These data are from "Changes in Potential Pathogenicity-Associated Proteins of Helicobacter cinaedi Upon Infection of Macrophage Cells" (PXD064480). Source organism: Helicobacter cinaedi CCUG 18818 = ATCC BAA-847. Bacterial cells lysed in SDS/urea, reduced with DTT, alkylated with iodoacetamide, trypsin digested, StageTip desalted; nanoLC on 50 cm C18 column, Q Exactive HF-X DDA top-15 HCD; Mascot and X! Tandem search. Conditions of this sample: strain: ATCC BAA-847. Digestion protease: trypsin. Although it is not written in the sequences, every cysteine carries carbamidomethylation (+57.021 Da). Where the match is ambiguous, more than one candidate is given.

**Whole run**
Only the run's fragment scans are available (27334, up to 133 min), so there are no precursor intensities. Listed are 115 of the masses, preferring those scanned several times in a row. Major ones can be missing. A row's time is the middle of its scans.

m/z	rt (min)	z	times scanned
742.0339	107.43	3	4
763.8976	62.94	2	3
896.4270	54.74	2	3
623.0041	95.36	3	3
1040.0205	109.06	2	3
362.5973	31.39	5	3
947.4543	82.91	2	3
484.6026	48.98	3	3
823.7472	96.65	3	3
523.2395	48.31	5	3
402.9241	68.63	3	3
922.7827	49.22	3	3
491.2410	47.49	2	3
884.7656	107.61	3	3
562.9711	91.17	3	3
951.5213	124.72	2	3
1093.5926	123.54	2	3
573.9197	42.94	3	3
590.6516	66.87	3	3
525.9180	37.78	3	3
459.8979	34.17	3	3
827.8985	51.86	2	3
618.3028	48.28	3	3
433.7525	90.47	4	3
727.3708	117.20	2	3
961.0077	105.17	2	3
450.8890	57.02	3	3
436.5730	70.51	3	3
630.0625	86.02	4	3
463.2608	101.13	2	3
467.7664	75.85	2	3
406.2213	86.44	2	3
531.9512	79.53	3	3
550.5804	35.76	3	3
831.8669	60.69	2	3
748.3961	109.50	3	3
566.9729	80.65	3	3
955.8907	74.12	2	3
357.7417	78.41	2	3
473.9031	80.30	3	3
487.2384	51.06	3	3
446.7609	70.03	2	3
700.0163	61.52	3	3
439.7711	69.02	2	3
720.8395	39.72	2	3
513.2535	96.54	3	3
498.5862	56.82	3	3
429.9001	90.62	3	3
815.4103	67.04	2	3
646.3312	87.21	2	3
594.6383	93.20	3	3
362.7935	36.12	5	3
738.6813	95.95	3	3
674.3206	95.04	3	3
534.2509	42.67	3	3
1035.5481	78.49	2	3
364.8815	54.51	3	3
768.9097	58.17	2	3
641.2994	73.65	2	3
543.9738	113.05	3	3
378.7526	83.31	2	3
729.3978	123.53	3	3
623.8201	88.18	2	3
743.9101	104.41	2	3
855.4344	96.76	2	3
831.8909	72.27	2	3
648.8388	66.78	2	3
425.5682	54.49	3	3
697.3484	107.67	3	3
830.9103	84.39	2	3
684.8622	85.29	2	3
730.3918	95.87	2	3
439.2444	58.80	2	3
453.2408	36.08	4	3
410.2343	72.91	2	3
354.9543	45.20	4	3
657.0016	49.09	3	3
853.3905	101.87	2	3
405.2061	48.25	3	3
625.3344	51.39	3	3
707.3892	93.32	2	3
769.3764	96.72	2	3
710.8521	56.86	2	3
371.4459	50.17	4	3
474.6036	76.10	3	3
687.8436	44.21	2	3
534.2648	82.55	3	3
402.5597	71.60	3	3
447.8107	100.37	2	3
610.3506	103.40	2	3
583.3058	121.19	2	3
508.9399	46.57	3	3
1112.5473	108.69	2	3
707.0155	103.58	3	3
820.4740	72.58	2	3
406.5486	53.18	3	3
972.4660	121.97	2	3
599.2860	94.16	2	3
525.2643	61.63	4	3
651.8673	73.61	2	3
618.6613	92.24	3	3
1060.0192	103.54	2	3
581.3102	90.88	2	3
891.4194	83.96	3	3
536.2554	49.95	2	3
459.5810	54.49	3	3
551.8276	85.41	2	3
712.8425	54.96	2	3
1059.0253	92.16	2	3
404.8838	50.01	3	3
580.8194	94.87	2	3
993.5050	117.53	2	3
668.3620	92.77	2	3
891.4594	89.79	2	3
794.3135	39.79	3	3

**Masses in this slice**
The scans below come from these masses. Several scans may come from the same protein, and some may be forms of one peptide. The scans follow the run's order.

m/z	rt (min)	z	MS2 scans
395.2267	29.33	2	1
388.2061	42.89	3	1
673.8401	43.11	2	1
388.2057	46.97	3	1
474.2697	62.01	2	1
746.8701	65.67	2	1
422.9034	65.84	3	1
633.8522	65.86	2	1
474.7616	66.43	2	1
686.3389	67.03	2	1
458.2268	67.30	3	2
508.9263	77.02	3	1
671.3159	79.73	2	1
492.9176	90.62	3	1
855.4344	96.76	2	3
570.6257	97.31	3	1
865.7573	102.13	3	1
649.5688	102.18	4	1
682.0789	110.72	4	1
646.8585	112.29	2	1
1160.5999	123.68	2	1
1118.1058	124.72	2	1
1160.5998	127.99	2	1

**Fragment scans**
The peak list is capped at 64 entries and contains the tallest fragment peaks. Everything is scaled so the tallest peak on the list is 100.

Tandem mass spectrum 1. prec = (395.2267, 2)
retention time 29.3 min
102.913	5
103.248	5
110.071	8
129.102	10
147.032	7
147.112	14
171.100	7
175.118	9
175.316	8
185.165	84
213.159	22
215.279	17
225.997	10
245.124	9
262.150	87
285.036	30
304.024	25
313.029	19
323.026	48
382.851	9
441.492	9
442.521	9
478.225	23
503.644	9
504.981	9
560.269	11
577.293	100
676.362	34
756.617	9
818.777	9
Top hit: IVVTDSR 0.99
What each peak is:
y(1) 175.118
a(2) 185.165
b(2) 213.159
y(2)-NH3 245.124
y(2) 262.150
y(4) 478.225
y(5)-NH3 560.269
y(5) 577.293
y(6) 676.362

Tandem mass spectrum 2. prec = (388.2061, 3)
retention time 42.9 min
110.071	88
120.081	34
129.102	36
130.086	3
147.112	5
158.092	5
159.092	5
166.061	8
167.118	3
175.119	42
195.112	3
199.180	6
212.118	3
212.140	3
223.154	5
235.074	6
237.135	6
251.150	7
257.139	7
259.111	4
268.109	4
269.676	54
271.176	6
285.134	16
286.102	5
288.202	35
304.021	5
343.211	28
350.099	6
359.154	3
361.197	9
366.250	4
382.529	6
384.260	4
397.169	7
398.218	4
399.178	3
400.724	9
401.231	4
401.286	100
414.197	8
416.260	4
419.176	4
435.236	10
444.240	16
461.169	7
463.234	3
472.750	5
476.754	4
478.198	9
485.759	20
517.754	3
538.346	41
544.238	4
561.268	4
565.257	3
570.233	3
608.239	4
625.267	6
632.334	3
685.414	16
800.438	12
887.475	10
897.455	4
Top hit: KM[Oxidation]SDFHLIR 0.99
What each peak is:
immonium H 110.071
immonium F 120.081
y(1)-NH3 158.092
y(1) 175.119
b(2)-CH4SO 212.140
internal HL-CO 223.154
internal M[Oxidation]S 235.074
internal HL 251.150
internal FH-CO 257.139
b(2)-NH3 259.111
y(4)++ 269.676
y(2)-NH3 271.176
internal FH 285.134
y(2) 288.202
y(5)++ 343.211
internal M[Oxidation]SD 350.099
p-NH3+++ 382.529
y(3)-NH3 384.260
internal FHL 398.218
y(6)++ 400.724
y(3) 401.286
b(4)-CH4SO 414.197
y(7)-H2O++ 435.236
y(7)++ 444.240
b(4)-NH3 461.169
b(4) 478.198
y(8)-CH4SO++ 485.759
y(8)++ 517.754
y(4) 538.346
b(5)-CH4SO 561.268
b(5)-NH3 608.239
b(5) 625.267
y(5) 685.414
y(6) 800.438
y(7) 887.475

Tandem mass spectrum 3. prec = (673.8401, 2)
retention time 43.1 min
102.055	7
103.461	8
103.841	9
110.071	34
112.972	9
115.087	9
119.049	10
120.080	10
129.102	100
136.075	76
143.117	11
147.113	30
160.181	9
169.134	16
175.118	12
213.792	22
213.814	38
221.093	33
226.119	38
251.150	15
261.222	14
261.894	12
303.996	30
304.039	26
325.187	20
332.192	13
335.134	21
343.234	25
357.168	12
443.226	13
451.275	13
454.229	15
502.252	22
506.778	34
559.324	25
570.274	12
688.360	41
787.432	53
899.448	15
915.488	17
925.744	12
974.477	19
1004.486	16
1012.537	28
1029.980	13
Top hit: YGNPQVEVQNAK 0.99
What each peak is:
immonium E 102.055
y(1)-H2O 129.102
immonium Y 136.075
y(1) 147.113
b(2) 221.093
internal PQV 325.187
y(3) 332.192
b(3) 335.134
y(4)-NH3 443.226
internal PQVE 454.229
y(9)++ 506.778
y(5) 559.324
y(6) 688.360
y(7) 787.432
y(8) 915.488
y(9) 1012.537

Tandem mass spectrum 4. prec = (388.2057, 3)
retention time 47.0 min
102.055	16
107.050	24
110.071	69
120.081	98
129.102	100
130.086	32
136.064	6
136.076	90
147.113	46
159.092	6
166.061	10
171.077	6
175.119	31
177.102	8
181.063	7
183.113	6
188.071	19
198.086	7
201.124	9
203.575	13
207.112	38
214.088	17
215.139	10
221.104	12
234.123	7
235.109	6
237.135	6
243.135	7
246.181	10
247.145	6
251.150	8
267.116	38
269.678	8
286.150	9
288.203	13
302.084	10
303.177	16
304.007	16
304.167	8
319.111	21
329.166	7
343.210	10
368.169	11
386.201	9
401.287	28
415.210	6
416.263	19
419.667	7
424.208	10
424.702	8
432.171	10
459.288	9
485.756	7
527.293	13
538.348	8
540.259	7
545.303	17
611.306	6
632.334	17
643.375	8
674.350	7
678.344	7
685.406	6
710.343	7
Same precursor as scan 2, but 4 min later. Shared peaks include scan 2's y(1), y(2), y(3), y(4), y(4)++, y(5) and y(5)++.
Top hit: KM[Oxidation]SDFHLIR 0.99
What each peak is:
immonium H 110.071
immonium F 120.081
y(1) 175.119
y(4)++ 269.678
y(2) 288.203
y(5)++ 343.210
y(3) 401.287
y(4) 538.348
y(5) 685.406

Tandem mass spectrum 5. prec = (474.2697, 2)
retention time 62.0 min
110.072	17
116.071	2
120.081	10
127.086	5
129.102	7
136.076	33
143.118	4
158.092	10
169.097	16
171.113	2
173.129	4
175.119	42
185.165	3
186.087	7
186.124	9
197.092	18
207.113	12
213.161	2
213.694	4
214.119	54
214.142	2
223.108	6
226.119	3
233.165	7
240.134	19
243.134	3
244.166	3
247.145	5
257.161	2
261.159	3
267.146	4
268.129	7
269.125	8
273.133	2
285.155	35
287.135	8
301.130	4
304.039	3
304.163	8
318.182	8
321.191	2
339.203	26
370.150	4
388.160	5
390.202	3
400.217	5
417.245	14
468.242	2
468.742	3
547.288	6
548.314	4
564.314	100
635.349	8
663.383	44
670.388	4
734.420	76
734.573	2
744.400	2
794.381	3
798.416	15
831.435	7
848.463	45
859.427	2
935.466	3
Top hit: VNAVFIER 0.99
What each peak is:
immonium F 120.081
internal AV-CO 143.118
y(1)-NH3 158.092
internal AV 171.113
y(1) 175.119
internal NA 186.087
a(2) 186.124
b(2)-NH3 197.092
b(2) 214.119
internal FI-CO 233.165
internal IE 243.134
internal VF 247.145
a(3) 257.161
internal FI 261.159
b(3)-H2O 267.146
b(3)-NH3 268.129
b(3) 285.155
y(2)-NH3 287.135
y(2) 304.163
internal AVF 318.182
internal FIE 390.202
y(3)-NH3 400.217
y(3) 417.245
y(4)-NH3 547.288
y(4) 564.314
y(5) 663.383
y(6) 734.420
y(7)-NH3 831.435
y(7) 848.463

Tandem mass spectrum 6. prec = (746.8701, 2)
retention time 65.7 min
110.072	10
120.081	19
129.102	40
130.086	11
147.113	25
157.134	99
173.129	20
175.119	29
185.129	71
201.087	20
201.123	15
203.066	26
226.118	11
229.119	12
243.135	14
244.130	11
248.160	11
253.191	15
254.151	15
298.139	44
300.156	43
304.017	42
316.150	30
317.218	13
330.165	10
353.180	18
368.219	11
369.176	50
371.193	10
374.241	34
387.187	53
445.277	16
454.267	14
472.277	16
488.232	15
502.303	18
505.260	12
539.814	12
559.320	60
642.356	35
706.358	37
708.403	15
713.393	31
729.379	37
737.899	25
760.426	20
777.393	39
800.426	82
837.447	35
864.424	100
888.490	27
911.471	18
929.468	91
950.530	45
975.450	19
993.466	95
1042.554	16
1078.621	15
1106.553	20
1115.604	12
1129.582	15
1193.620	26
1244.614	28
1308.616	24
Top hit: ALDSLESAM[Oxidation]GGAGGIK 0.99
What each peak is:
y(1)-H2O 129.102
y(1)-NH3 130.086
y(1) 147.113
a(2) 157.134
internal SL-CO 173.129
b(2) 185.129
internal SL 201.123
internal DS 203.066
internal LD 229.119
internal LE 243.135
internal LDS-H2O 298.139
b(3) 300.156
internal LDS 316.150
y(3) 317.218
internal SLE 330.165
b(4)-H2O 369.176
y(4) 374.241
b(4) 387.187
y(5) 445.277
y(11)-H2O++ 488.232
y(6) 502.303
y(7) 559.320
y(8)-CH4SO 642.356
y(8) 706.358
y(9)-CH4SO 713.393
y(9) 777.393
y(10)-CH4SO 800.426
y(10) 864.424
y(11)-CH4SO 929.468
y(11)-H2O 975.450
y(11) 993.466
y(12)-CH4SO 1042.554
y(12) 1106.553
y(13)-CH4SO 1129.582
y(14)-CH4SO 1244.614
y(14) 1308.616

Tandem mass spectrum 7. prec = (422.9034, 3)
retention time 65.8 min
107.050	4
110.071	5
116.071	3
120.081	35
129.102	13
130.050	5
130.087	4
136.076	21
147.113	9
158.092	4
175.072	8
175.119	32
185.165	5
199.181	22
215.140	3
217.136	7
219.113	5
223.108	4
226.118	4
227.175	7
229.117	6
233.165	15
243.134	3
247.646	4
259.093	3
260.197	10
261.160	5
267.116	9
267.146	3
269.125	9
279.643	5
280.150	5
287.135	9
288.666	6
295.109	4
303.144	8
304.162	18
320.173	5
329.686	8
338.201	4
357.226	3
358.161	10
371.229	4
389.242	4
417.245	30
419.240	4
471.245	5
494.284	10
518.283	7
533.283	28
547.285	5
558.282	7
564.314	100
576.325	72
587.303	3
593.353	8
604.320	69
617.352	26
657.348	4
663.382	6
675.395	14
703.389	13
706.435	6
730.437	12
Relative to scan 5, this peptide measures about 319.16 Da heavier. The peaks in common include scan 5's y(1), y(2), y(3), y(4) and y(5). Shifted by that mass: that scan's b(2) to 533.283 (b(4) here), b(3) to 604.320 (b(5) here).
Top hit: YRVNAVFIER 0.99
What each peak is:
immonium F 120.081
immonium Y 136.076
y(1)-NH3 158.092
y(1) 175.119
internal IE-CO 215.140
internal FI-CO 233.165
internal IE 243.134
internal FI 261.160
b(4)++ 267.146
y(2)-NH3 287.135
b(2)-NH3 303.144
y(2) 304.162
b(2) 320.173
y(3) 417.245
b(3) 419.240
b(4) 533.283
y(4)-NH3 547.285
y(4) 564.314
a(5) 576.325
b(5) 604.320
y(5) 663.382
a(6) 675.395
b(6) 703.389
Probable second peptide in the scan: ILVEELK [z=2] - y(1) 147.113, b(2) 227.175, y(2) 260.197, y(3) 389.242, y(4) 518.283, y(5) 617.352, y(6) 730.437

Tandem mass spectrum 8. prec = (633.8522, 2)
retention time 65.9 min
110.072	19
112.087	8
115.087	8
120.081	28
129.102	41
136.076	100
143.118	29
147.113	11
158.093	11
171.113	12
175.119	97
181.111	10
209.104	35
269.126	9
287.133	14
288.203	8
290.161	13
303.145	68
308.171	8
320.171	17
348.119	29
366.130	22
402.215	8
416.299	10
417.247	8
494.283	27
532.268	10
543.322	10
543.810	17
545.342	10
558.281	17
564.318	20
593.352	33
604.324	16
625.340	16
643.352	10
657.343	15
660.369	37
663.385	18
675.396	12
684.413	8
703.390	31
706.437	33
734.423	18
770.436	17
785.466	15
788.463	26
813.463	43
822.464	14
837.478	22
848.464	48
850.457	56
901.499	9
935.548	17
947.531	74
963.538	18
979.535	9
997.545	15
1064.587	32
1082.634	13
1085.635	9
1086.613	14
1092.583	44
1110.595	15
The same neutral mass as scan 7, in a different charge state and at about the same time. Recurring here: scan 7's b(2), b(5), b(6), y(1), y(3), y(4) and y(5).
Top hit: YRVNAVFIER 0.99
What each peak is:
immonium R-NH3 112.087
immonium F 120.081
immonium Y 136.076
internal AV-CO 143.118
y(1)-NH3 158.093
internal AV 171.113
y(1) 175.119
y(2)-NH3 287.133
b(2)-NH3 303.145
b(2) 320.171
b(3)-NH3 402.215
y(3) 417.247
y(9)-H2O++ 543.322
y(9)-NH3++ 543.810
y(4) 564.318
b(5) 604.324
p-NH3++ 625.340
y(5) 663.385
a(6) 675.396
b(6) 703.390
y(6) 734.423
a(7) 822.464
y(7) 848.464
b(7) 850.457
a(8) 935.548
y(8) 947.531
b(8) 963.538
a(9) 1064.587
y(9)-H2O 1085.635
y(9)-NH3 1086.613
b(9) 1092.583

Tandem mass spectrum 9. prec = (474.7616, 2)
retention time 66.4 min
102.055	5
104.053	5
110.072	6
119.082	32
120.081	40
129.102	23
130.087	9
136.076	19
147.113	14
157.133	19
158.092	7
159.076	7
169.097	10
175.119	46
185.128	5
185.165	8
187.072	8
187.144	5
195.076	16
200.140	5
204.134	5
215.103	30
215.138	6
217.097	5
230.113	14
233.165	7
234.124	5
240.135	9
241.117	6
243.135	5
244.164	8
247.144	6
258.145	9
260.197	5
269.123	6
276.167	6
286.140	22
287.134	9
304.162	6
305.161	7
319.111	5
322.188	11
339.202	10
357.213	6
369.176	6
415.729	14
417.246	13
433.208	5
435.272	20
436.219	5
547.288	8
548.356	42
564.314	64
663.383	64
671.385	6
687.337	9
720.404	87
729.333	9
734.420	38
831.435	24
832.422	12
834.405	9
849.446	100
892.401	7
Against scan 5, the neutral mass is about 0.98 Da heavier. Recurring here: that scan's y(1), y(2), y(3), y(4), y(5) and y(6). Moved by the same mass: scan 5's b(2) to 215.103, b(3) to 286.140, y(7) to 849.446.
Top hit: VN[Deamidated]AVFIER 0.99
What each peak is:
immonium E 102.055
immonium F 120.081
y(1)-NH3 158.092
internal N[Deamidated]A-CO 159.076
y(1) 175.119
internal N[Deamidated]A 187.072
b(2) 215.103
internal IE-CO 215.138
internal IE 243.135
internal VF 247.144
a(3) 258.145
b(3) 286.140
y(2)-NH3 287.134
y(2) 304.162
y(3) 417.246
internal N[Deamidated]AVF 433.208
y(4)-NH3 547.288
y(4) 564.314
y(5) 663.383
y(6) 734.420
y(7)-H2O 831.435
y(7)-NH3 832.422
y(7) 849.446

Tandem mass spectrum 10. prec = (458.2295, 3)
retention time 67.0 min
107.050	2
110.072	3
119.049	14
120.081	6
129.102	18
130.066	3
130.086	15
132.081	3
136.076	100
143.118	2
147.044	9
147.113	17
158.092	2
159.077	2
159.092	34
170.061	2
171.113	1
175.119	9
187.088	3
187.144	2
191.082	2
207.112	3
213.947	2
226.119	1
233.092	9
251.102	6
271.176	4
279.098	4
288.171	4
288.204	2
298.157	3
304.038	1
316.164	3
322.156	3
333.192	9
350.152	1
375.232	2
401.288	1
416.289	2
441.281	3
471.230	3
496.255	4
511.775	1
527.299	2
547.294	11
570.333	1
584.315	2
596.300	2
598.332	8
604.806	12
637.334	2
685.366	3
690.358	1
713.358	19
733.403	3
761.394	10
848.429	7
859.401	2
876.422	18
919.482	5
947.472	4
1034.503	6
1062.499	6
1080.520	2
Top hit: YDAQRLEYWK with an M+1 precursor 0.99
What each peak is:
y(1)-H2O 129.102
y(1)-NH3 130.086
immonium Y 136.076
y(1) 147.113
immonium W 159.092
a(2) 251.102
b(2) 279.098
y(2)-NH3 316.164
internal YW-CO 322.156
y(2) 333.192
internal YW 350.152
internal DAQR 471.230
y(3) 496.255
y(7)++ 511.775
y(8)++ 547.294
y(9)++ 604.806
a(7) 848.429
b(7)-NH3 859.401
b(7) 876.422

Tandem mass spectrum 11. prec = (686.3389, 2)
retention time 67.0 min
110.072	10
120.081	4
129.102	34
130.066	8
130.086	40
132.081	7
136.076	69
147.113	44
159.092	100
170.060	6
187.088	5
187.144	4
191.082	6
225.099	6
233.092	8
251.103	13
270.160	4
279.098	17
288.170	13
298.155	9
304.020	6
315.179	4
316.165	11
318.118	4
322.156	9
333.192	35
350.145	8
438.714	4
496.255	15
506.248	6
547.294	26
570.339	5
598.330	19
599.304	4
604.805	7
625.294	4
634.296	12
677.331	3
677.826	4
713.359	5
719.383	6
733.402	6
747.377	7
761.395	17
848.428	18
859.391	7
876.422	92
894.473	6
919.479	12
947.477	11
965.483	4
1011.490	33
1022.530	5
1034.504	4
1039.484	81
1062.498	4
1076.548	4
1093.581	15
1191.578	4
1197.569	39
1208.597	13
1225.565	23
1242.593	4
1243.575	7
Top hit: YDAQRLEYWK 0.99
What each peak is:
y(1)-H2O 129.102
y(1)-NH3 130.086
immonium Y 136.076
y(1) 147.113
immonium W 159.092
a(2) 251.103
b(2) 279.098
y(2)-H2O 315.179
y(2)-NH3 316.165
y(2) 333.192
b(7)++ 438.714
y(3) 496.255
y(8)++ 547.294
y(9)++ 604.805
y(4) 625.294
b(5) 634.296
p-H2O++ 677.331
p-NH3++ 677.826
a(6) 719.383
b(6) 747.377
a(7) 848.428
b(7)-NH3 859.391
b(7) 876.422
a(8) 1011.490
b(8) 1039.484
y(8)-NH3 1076.548
y(8) 1093.581
y(9)-NH3 1191.578
a(9) 1197.569
y(9) 1208.597
b(9) 1225.565

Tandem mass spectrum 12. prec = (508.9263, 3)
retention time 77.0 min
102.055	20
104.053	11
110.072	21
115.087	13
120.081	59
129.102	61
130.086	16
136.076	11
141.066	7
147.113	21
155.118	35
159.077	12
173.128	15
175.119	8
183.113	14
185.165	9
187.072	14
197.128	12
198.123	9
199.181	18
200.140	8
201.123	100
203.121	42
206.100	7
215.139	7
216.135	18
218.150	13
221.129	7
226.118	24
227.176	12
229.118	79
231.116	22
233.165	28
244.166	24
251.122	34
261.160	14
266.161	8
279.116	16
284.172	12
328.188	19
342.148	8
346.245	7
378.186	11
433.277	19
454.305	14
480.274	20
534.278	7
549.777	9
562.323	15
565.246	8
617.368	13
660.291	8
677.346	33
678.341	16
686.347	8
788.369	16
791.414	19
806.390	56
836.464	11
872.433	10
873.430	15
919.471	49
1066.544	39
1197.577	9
Top hit: VEVMFLEDESKAK 0.99
What each peak is:
immonium E 102.055
immonium M 104.053
immonium F 120.081
y(1)-H2O 129.102
y(1)-NH3 130.086
y(1) 147.113
internal SK-H2O 198.123
y(2)-H2O 200.140
a(2) 201.123
internal VM-CO 203.121
internal SK 216.135
y(2) 218.150
b(2) 229.118
internal VM 231.116
internal FL-CO 233.165
internal MF-CO 251.122
internal FL 261.160
internal MF 279.116
b(3) 328.188
y(3) 346.245
internal VMF 378.186
y(4) 433.277
y(5) 562.323
y(6) 677.346
y(7) 806.390
y(8) 919.471
y(9) 1066.544
y(10) 1197.577

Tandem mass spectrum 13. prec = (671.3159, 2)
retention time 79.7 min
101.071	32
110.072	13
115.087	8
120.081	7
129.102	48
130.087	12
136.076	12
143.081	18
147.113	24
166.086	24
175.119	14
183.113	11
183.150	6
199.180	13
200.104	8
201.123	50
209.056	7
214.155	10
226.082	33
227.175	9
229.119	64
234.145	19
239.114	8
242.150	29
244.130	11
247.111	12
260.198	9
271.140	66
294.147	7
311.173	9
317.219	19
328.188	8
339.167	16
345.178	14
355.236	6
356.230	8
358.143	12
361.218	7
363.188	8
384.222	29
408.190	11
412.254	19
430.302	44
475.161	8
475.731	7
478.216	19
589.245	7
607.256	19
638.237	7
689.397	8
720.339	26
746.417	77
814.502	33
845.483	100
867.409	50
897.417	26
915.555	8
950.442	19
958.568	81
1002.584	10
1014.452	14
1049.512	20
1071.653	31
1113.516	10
Against scan 12, this peptide measures about 183.14 Da lighter. Shared peaks include that scan's b(2), b(3) and y(1). Shifted by that mass: scan 12's y(10) to 1014.452 (y(8) here).
Top hit: VEVM[Oxidation]FLEDESK 0.99
What each peak is:
immonium F 120.081
y(1)-H2O 129.102
y(1)-NH3 130.087
y(1) 147.113
a(2) 201.123
b(2) 229.119
y(2) 234.145
b(3) 328.188
y(3)-H2O 345.178
y(3) 363.188
y(4) 478.216
y(5)-H2O 589.245
y(5) 607.256
y(6) 720.339
y(7) 867.409
y(8)-CH4SO 950.442
y(8) 1014.452
y(9)-CH4SO 1049.512
y(9) 1113.516
Probable second peptide in the scan: AAQIIVGNTISVR [z=2] - b(2) 143.081, y(1) 175.119, b(3) 271.140, y(3) 361.218, b(4) 384.222, y(6) 689.397, y(7) 746.417, y(8) 845.483, y(9) 958.568, y(10) 1071.653

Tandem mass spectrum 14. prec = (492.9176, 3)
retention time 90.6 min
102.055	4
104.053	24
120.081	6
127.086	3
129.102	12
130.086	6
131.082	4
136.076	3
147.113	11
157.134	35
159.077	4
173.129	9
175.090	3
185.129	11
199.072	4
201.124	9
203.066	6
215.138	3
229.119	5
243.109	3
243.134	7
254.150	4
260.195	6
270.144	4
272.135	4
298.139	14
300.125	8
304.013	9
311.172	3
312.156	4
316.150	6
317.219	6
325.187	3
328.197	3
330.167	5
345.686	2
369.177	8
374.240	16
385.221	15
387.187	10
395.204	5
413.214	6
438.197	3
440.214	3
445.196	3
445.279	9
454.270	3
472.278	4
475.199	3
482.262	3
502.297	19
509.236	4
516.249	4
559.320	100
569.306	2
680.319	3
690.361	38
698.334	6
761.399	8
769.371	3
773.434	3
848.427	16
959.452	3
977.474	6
Against scan 6, this peptide measures about 15.99 Da lighter. Shared peaks include that scan's b(2), b(4), y(1), y(3), y(4), y(5), y(6) and y(7). Shifted by that mass: that scan's y(8) to 690.361, y(9) to 761.399, y(10) to 848.427, y(11) to 977.474.
Top hit: ALDSLESAMGGAGGIK 0.99
What each peak is:
immonium E 102.055
immonium M 104.053
y(1)-H2O 129.102
y(1)-NH3 130.086
internal SA-CO 131.082
y(1) 147.113
a(2) 157.134
internal SA 159.077
internal SL-CO 173.129
b(2) 185.129
internal SL 201.124
internal DS 203.066
internal LE-CO 215.138
internal LD 229.119
internal GGAG 243.109
internal LE 243.134
y(2) 260.195
internal LDS-H2O 298.139
internal SLE-H2O 312.156
internal LDS 316.150
y(3) 317.219
internal SLE 330.167
y(8)++ 345.686
b(4)-H2O 369.177
y(4) 374.240
b(4) 387.187
internal DSLE 445.196
y(5) 445.279
b(5)-H2O 482.262
y(6) 502.297
y(7) 559.320
y(8) 690.361
b(7)-H2O 698.334
y(9) 761.399
b(8)-H2O 769.371
y(10) 848.427
y(11)-H2O 959.452
y(11) 977.474

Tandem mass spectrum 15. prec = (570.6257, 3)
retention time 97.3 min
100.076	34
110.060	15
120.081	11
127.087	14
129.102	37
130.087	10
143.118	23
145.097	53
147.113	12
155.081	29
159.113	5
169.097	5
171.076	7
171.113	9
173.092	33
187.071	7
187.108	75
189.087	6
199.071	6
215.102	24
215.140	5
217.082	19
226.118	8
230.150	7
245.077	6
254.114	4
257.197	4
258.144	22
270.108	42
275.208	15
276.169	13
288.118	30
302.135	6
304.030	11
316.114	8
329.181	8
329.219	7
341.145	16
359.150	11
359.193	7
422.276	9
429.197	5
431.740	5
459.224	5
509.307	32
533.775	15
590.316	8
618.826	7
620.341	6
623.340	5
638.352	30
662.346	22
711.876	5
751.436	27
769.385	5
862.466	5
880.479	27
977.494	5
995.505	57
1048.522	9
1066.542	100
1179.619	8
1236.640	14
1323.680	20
Top hit: ATDVSGIADEIESFKK 0.99
What each peak is:
immonium F 120.081
y(1)-H2O 129.102
y(1)-NH3 130.087
internal GI-CO 143.118
a(2) 145.097
y(1) 147.113
b(2)-H2O 155.081
internal VS-CO 159.113
internal VS-H2O 169.097
internal GI 171.113
b(2) 173.092
internal AD 187.071
internal VS 187.108
internal TD-CO 189.087
internal TD-H2O 199.071
internal DV 215.102
internal TD 217.082
internal DE 245.077
y(2)-H2O 257.197
internal SGI 258.144
b(3)-H2O 270.108
y(2) 275.208
internal FK 276.169
b(3) 288.118
internal DVS 302.135
internal ADE 316.114
internal SGIA 329.181
y(3) 422.276
internal IADE 429.197
y(7)-H2O++ 431.740
y(4) 509.307
y(9)++ 533.775
y(10)++ 590.316
y(11)++ 618.826
y(5)-H2O 620.341
y(5) 638.352
y(12)++ 662.346
y(13)++ 711.876
y(6) 751.436
y(14)++ 769.385
y(7)-H2O 862.466
y(7) 880.479
y(8)-H2O 977.494
y(8) 995.505
y(9)-H2O 1048.522
y(9) 1066.542
y(10) 1179.619
y(11) 1236.640
y(12) 1323.680

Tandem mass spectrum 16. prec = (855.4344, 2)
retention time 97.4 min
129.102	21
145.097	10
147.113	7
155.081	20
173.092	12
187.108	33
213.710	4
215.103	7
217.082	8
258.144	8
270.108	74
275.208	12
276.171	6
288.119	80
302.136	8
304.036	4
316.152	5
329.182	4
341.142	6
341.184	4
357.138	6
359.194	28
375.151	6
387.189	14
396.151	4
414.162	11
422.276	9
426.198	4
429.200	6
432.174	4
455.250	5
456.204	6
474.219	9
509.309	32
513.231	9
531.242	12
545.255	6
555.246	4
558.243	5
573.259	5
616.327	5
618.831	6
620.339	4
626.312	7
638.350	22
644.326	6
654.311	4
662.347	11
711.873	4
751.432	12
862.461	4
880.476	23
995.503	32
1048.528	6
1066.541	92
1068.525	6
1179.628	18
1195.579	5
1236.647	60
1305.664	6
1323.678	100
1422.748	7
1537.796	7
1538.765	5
The same neutral mass as scan 15, at another charge and at about the same time. Shared peaks include scan 15's y(8), y(9), y(10), y(11), y(11)++, y(12), y(12)++ and y(13)++.
Top hit: ATDVSGIADEIESFKK 0.99
What each peak is:
y(1)-H2O 129.102
a(2) 145.097
y(1) 147.113
b(2)-H2O 155.081
b(2) 173.092
internal VS 187.108
internal DV 215.103
internal TD 217.082
internal SGI 258.144
b(3)-H2O 270.108
y(2) 275.208
internal FK 276.171
b(3) 288.119
internal DVS 302.136
internal TDV 316.152
internal SGIA 329.182
a(4) 359.194
b(4) 387.189
y(3) 422.276
internal IADE 429.200
b(5) 474.219
y(4) 509.309
b(6)-H2O 513.231
b(6) 531.242
a(7) 616.327
y(11)++ 618.831
y(5)-H2O 620.339
b(7)-H2O 626.312
y(5) 638.350
b(7) 644.326
y(12)++ 662.347
y(13)++ 711.873
y(6) 751.432
y(7)-H2O 862.461
y(7) 880.476
y(8) 995.503
y(9)-H2O 1048.528
y(9) 1066.541
y(10) 1179.628
y(11) 1236.647
y(12)-H2O 1305.664
y(12) 1323.678
y(13) 1422.748

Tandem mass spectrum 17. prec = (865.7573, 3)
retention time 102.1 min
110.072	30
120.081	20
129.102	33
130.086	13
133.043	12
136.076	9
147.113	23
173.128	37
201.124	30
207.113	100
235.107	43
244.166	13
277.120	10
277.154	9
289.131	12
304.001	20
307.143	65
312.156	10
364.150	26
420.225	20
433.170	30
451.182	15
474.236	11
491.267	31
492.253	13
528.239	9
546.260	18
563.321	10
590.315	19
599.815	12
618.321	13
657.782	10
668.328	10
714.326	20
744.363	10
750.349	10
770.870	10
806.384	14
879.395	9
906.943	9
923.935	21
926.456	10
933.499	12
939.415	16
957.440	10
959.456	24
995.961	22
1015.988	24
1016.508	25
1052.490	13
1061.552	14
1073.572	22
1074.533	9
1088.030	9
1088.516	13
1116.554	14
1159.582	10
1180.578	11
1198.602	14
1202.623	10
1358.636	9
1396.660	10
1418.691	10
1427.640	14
Top hit: SFESILAHMNEHHQSELIALCK with an M+1 precursor 0.99
What each peak is:
immonium H 110.072
immonium F 120.081
y(1)-H2O 129.102
y(1)-NH3 130.086
immonium C(cam) 133.043
y(1) 147.113
internal SI-CO 173.128
internal SI 201.124
a(2) 207.113
b(2) 235.107
internal FE 277.120
y(2)-H2O 289.131
y(2) 307.143
b(3) 364.150
y(3) 420.225
b(4)-H2O 433.170
b(4) 451.182
y(4)-NH3 474.236
y(4) 491.267
b(5)-H2O 546.260
y(10)++ 599.815
y(15)++ 923.935
y(8) 933.499
b(16)++ 939.415
y(16)++ 959.456
b(17)++ 995.961
y(17)++ 1015.988
b(18)++ 1052.490
y(9) 1061.552
b(19)++ 1088.030
y(20)++ 1180.578

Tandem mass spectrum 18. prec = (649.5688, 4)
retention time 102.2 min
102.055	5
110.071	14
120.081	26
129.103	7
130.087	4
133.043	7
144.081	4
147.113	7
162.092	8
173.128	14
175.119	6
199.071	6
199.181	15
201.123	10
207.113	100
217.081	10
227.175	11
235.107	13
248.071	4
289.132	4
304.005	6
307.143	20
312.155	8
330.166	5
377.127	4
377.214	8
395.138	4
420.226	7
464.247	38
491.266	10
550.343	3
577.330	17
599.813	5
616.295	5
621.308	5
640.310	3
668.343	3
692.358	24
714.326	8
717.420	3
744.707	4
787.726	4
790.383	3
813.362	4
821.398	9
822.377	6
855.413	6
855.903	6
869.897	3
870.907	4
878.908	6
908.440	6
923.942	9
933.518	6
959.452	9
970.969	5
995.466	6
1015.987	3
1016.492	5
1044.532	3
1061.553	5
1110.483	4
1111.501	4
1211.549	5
Top hit: SFESILAHMNEHHQSELIALCK with an M+1 precursor 0.99
What each peak is:
immonium E 102.055
immonium H 110.071
immonium F 120.081
y(1)-H2O 129.103
y(1)-NH3 130.087
immonium C(cam) 133.043
y(1) 147.113
internal SI-CO 173.128
internal ES-H2O 199.071
internal IL-CO 199.181
internal SI 201.123
a(2) 207.113
internal ES 217.081
internal IL 227.175
b(2) 235.107
y(2)-H2O 289.132
y(2) 307.143
internal ESI-H2O 312.155
internal ESI 330.166
y(3) 420.226
y(4) 491.266
y(10)++ 599.813
y(15)+++ 616.295
y(11)++ 668.343
y(6) 717.420
b(14)-H2O++ 822.377
y(14)++ 855.413
y(15)++ 923.942
y(8) 933.518
y(16)++ 959.452
y(17)++ 1015.987
b(9) 1016.492
y(9)-NH3 1044.532
y(9) 1061.553

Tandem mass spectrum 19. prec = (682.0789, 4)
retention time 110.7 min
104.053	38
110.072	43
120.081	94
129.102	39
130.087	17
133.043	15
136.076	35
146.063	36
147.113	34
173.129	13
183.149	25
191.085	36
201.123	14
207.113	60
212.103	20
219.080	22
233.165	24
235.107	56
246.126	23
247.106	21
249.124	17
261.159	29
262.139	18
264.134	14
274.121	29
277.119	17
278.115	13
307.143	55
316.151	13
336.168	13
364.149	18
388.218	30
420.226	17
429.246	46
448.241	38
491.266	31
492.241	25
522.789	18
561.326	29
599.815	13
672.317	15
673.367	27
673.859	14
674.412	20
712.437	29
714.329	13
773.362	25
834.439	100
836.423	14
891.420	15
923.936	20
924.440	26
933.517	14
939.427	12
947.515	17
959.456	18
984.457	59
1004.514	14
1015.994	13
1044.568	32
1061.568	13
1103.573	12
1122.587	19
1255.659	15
Top hit: MSFESILAHMNEHHQSELIALCK 0.99
What each peak is:
immonium M 104.053
immonium H 110.072
immonium F 120.081
y(1)-H2O 129.102
y(1)-NH3 130.087
immonium C(cam) 133.043
y(1) 147.113
a(2) 191.085
b(2) 219.080
y(2) 307.143
internal SFE 364.149
y(3) 420.226
y(4) 491.266
y(10)++ 599.815
y(15)++ 923.936
y(15)++ iso1 924.440
y(8) 933.517
y(16)++ 959.456
y(17)++ 1015.994
y(9) 1061.568

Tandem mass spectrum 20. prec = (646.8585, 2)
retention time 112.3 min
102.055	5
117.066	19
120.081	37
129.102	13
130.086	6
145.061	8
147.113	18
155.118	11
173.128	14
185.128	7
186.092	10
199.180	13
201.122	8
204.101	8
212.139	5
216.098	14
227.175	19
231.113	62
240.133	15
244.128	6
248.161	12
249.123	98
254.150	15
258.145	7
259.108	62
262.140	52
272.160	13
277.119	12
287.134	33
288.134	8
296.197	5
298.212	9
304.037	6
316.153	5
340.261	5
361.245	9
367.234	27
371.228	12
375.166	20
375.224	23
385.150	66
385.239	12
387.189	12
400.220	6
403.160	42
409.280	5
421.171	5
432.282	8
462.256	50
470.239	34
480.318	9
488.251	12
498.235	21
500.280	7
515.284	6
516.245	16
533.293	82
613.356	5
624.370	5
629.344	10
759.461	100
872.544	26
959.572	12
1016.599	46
Top hit: EFGSIIIASIDK 0.99
What each peak is:
a(1) 102.055
internal GS-CO 117.066
immonium F 120.081
y(1)-H2O 129.102
y(1)-NH3 130.086
internal GS 145.061
y(1) 147.113
internal SI-CO 173.128
internal IA 185.128
internal II-CO 199.180
internal SI 201.122
internal II 227.175
internal GSI-H2O 240.133
y(2)-H2O 244.128
a(2) 249.123
internal IAS-H2O 254.150
internal GSI 258.145
b(2)-H2O 259.108
y(2) 262.140
internal IAS 272.160
b(2) 277.119
internal IIA 298.212
internal SID 316.153
internal III 340.261
y(7)-H2O++ 371.228
y(3) 375.224
internal ASID 387.189
b(4)-H2O 403.160
b(4) 421.171
y(4) 462.256
y(5)-H2O 515.284
b(5)-H2O 516.245
y(5) 533.293
y(6)-NH3 629.344
y(7) 759.461
y(8) 872.544
y(9) 959.572
y(10) 1016.599

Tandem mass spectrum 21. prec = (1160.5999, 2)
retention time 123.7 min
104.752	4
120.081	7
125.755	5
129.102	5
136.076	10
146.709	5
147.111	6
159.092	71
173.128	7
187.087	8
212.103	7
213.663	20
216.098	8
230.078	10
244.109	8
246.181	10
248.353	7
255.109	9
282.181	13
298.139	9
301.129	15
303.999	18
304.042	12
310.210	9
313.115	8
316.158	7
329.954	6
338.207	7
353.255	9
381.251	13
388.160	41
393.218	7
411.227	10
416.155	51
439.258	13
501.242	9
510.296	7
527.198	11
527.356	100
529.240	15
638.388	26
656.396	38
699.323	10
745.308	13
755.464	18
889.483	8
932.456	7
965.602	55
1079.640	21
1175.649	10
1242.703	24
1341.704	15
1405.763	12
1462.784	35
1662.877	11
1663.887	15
Top hit: DGGWIESLGYYNPLVEPALVK 0.99
What each peak is:
y(1)-H2O 129.102
immonium Y 136.076
y(1) 147.111
immonium W 159.092
internal NP 212.103
b(3) 230.078
internal GW 244.109
y(2) 246.181
internal PAL 282.181
internal EPA 298.139
internal GGW 301.129
internal PLV 310.210
internal PALV 381.251
a(4) 388.160
b(4) 416.155
a(5) 501.242
y(5) 527.356
b(5) 529.240
y(6)-H2O 638.388
y(6) 656.396
b(7) 745.308
y(7) 755.464
y(9) 965.602
y(10) 1079.640
y(11) 1242.703
y(12) 1405.763
y(13) 1462.784
y(15) 1662.877
y(15) iso1 1663.887

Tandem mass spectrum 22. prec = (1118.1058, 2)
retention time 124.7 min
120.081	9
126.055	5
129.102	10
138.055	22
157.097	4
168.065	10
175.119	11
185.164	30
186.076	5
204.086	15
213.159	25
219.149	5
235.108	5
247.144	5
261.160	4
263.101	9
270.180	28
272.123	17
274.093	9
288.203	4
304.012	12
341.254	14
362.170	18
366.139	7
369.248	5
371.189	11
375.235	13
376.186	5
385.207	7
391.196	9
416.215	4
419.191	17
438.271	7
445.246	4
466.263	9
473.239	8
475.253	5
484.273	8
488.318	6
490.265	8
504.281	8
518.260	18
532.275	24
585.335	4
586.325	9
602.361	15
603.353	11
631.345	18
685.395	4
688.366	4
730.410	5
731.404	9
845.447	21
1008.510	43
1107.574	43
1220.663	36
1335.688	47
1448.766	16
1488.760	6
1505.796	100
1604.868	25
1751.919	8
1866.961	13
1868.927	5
Top hit: LVGVDFVGLDIVYNENLSLR 0.99
What each peak is:
immonium F 120.081
internal VG-CO 129.102
internal VG 157.097
y(1) 175.119
a(2) 185.164
b(2) 213.159
internal FV-CO 219.149
internal DF-CO 235.108
internal FV 247.144
internal DF 263.101
b(3) 270.180
internal GVD 272.123
y(2) 288.203
a(4) 341.254
internal VDF 362.170
b(4) 369.248
internal VGVD 371.189
y(3) 375.235
internal VGLD 385.207
internal GVDF 419.191
b(5)-H2O 466.263
b(5) 484.273
y(4) 488.318
internal IVYN 490.265
y(5)-NH3 585.335
y(5) 602.361
a(6) 603.353
b(6) 631.345
b(7) 730.410
y(6) 731.404
y(7) 845.447
y(8) 1008.510
y(9) 1107.574
y(10) 1220.663
y(11) 1335.688
y(12) 1448.766
y(13)-NH3 1488.760
y(13) 1505.796
y(14) 1604.868
y(15) 1751.919
y(16) 1866.961

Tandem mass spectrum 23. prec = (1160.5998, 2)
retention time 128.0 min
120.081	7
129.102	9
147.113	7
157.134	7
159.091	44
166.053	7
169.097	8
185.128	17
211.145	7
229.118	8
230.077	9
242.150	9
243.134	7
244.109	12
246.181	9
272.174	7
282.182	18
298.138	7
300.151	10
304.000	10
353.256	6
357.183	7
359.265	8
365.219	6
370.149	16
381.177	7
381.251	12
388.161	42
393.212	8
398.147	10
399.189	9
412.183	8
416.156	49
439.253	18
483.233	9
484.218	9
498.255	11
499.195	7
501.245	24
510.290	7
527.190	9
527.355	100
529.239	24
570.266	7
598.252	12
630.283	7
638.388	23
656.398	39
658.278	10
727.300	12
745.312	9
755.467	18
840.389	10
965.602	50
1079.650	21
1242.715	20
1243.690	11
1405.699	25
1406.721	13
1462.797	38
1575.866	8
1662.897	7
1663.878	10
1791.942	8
The same precursor as scan 21, but 4 min later. The peaks in common include that scan's y(5), y(6), y(7), y(9), y(10), y(11), y(13) and y(15).
Top hit: DGGWIESLGYYNPLVEPALVK 0.99
What each peak is:
y(1)-H2O 129.102
y(1) 147.113
internal AL-CO 157.134
immonium W 159.091
internal PA 169.097
internal AL 185.128
internal PL 211.145
internal VE 229.118
b(3) 230.077
internal IE 243.134
internal GW 244.109
y(2) 246.181
internal PAL 282.182
internal EPA 298.138
y(3) 359.265
internal PALV 381.251
a(4) 388.161
b(4)-H2O 398.147
b(4) 416.156
internal PLVE 439.253
a(5) 501.245
y(5) 527.355
b(5) 529.239
y(6)-H2O 638.388
y(6) 656.398
b(6) 658.278
b(7)-H2O 727.300
b(7) 745.312
y(7) 755.467
b(8)-H2O 840.389
y(9) 965.602
y(10) 1079.650
y(11) 1242.715
y(13) 1462.797
y(14) 1575.866
y(15) 1662.897
y(16) 1791.942

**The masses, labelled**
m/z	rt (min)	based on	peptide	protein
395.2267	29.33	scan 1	IVVTDSR	rpsP
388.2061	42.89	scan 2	KM[Oxidation]SDFHLIR	Pyridoxamine 5'-phosphate oxidase family protein (A0ABN0B978)
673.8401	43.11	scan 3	YGNPQVEVQNAK	Pyridoxamine 5'-phosphate oxidase family protein (A0ABN0B978)
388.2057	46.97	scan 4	KM[Oxidation]SDFHLIR	Pyridoxamine 5'-phosphate oxidase family protein (A0ABN0B978)
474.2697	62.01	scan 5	VNAVFIER	Pyridoxamine 5'-phosphate oxidase family protein (A0ABN0B978)
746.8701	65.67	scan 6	ALDSLESAM[Oxidation]GGAGGIK	Pyridoxamine 5'-phosphate oxidase family protein (A0ABN0B978)
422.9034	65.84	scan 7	YRVNAVFIER	Pyridoxamine 5'-phosphate oxidase family protein (A0ABN0B978)
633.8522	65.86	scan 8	YRVNAVFIER	Pyridoxamine 5'-phosphate oxidase family protein (A0ABN0B978)
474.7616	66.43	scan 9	VN[Deamidated]AVFIER	Pyridoxamine 5'-phosphate oxidase family protein (A0ABN0B978)
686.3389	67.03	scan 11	YDAQRLEYWK	rpsP
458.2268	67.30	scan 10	YDAQRLEYWK with an M+1 precursor	rpsP
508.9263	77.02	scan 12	VEVMFLEDESKAK	Pyridoxamine 5'-phosphate oxidase family protein (A0ABN0B978)
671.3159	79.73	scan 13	VEVM[Oxidation]FLEDESK	Pyridoxamine 5'-phosphate oxidase family protein (A0ABN0B978)
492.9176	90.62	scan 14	ALDSLESAMGGAGGIK	Pyridoxamine 5'-phosphate oxidase family protein (A0ABN0B978)
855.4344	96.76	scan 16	ATDVSGIADEIESFKK	Pyridoxamine 5'-phosphate oxidase family protein (A0ABN0B978)
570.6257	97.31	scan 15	ATDVSGIADEIESFKK	Pyridoxamine 5'-phosphate oxidase family protein (A0ABN0B978)
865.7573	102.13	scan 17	SFESILAHMNEHHQSELIALCK with an M+1 precursor	Pyridoxamine 5'-phosphate oxidase family protein (A0ABN0B978)
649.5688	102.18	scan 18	SFESILAHMNEHHQSELIALCK with an M+1 precursor	Pyridoxamine 5'-phosphate oxidase family protein (A0ABN0B978)
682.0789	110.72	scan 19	MSFESILAHMNEHHQSELIALCK	Pyridoxamine 5'-phosphate oxidase family protein (A0ABN0B978)
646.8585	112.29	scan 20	EFGSIIIASIDK	Pyridoxamine 5'-phosphate oxidase family protein (A0ABN0B978)
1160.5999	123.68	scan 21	DGGWIESLGYYNPLVEPALVK	rpsP
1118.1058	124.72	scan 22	LVGVDFVGLDIVYNENLSLR	Pyridoxamine 5'-phosphate oxidase family protein (A0ABN0B978)
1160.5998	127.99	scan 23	DGGWIESLGYYNPLVEPALVK	rpsP

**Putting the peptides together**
- Scans 1, 10, 11, 21 and 23: 3 peptides of Small ribosomal subunit protein bS16 (rpsP, A0AAI8ML15). These scans cover residues 20-26 and 30-60 of its 76 residues.
- Scans 2, 3, 4, 5, 6, 7, 8, 9, 12, 13, 14, 15, 16, 17, 18, 19, 20 and 22: 12 peptides of Pyridoxamine 5'-phosphate oxidase family protein (HCCG_00641, A0ABN0B978). These scans cover residues 1-23, 25-56, 81-108, 147-159, 169-178, 186-201 and 205-213 of its 259 residues.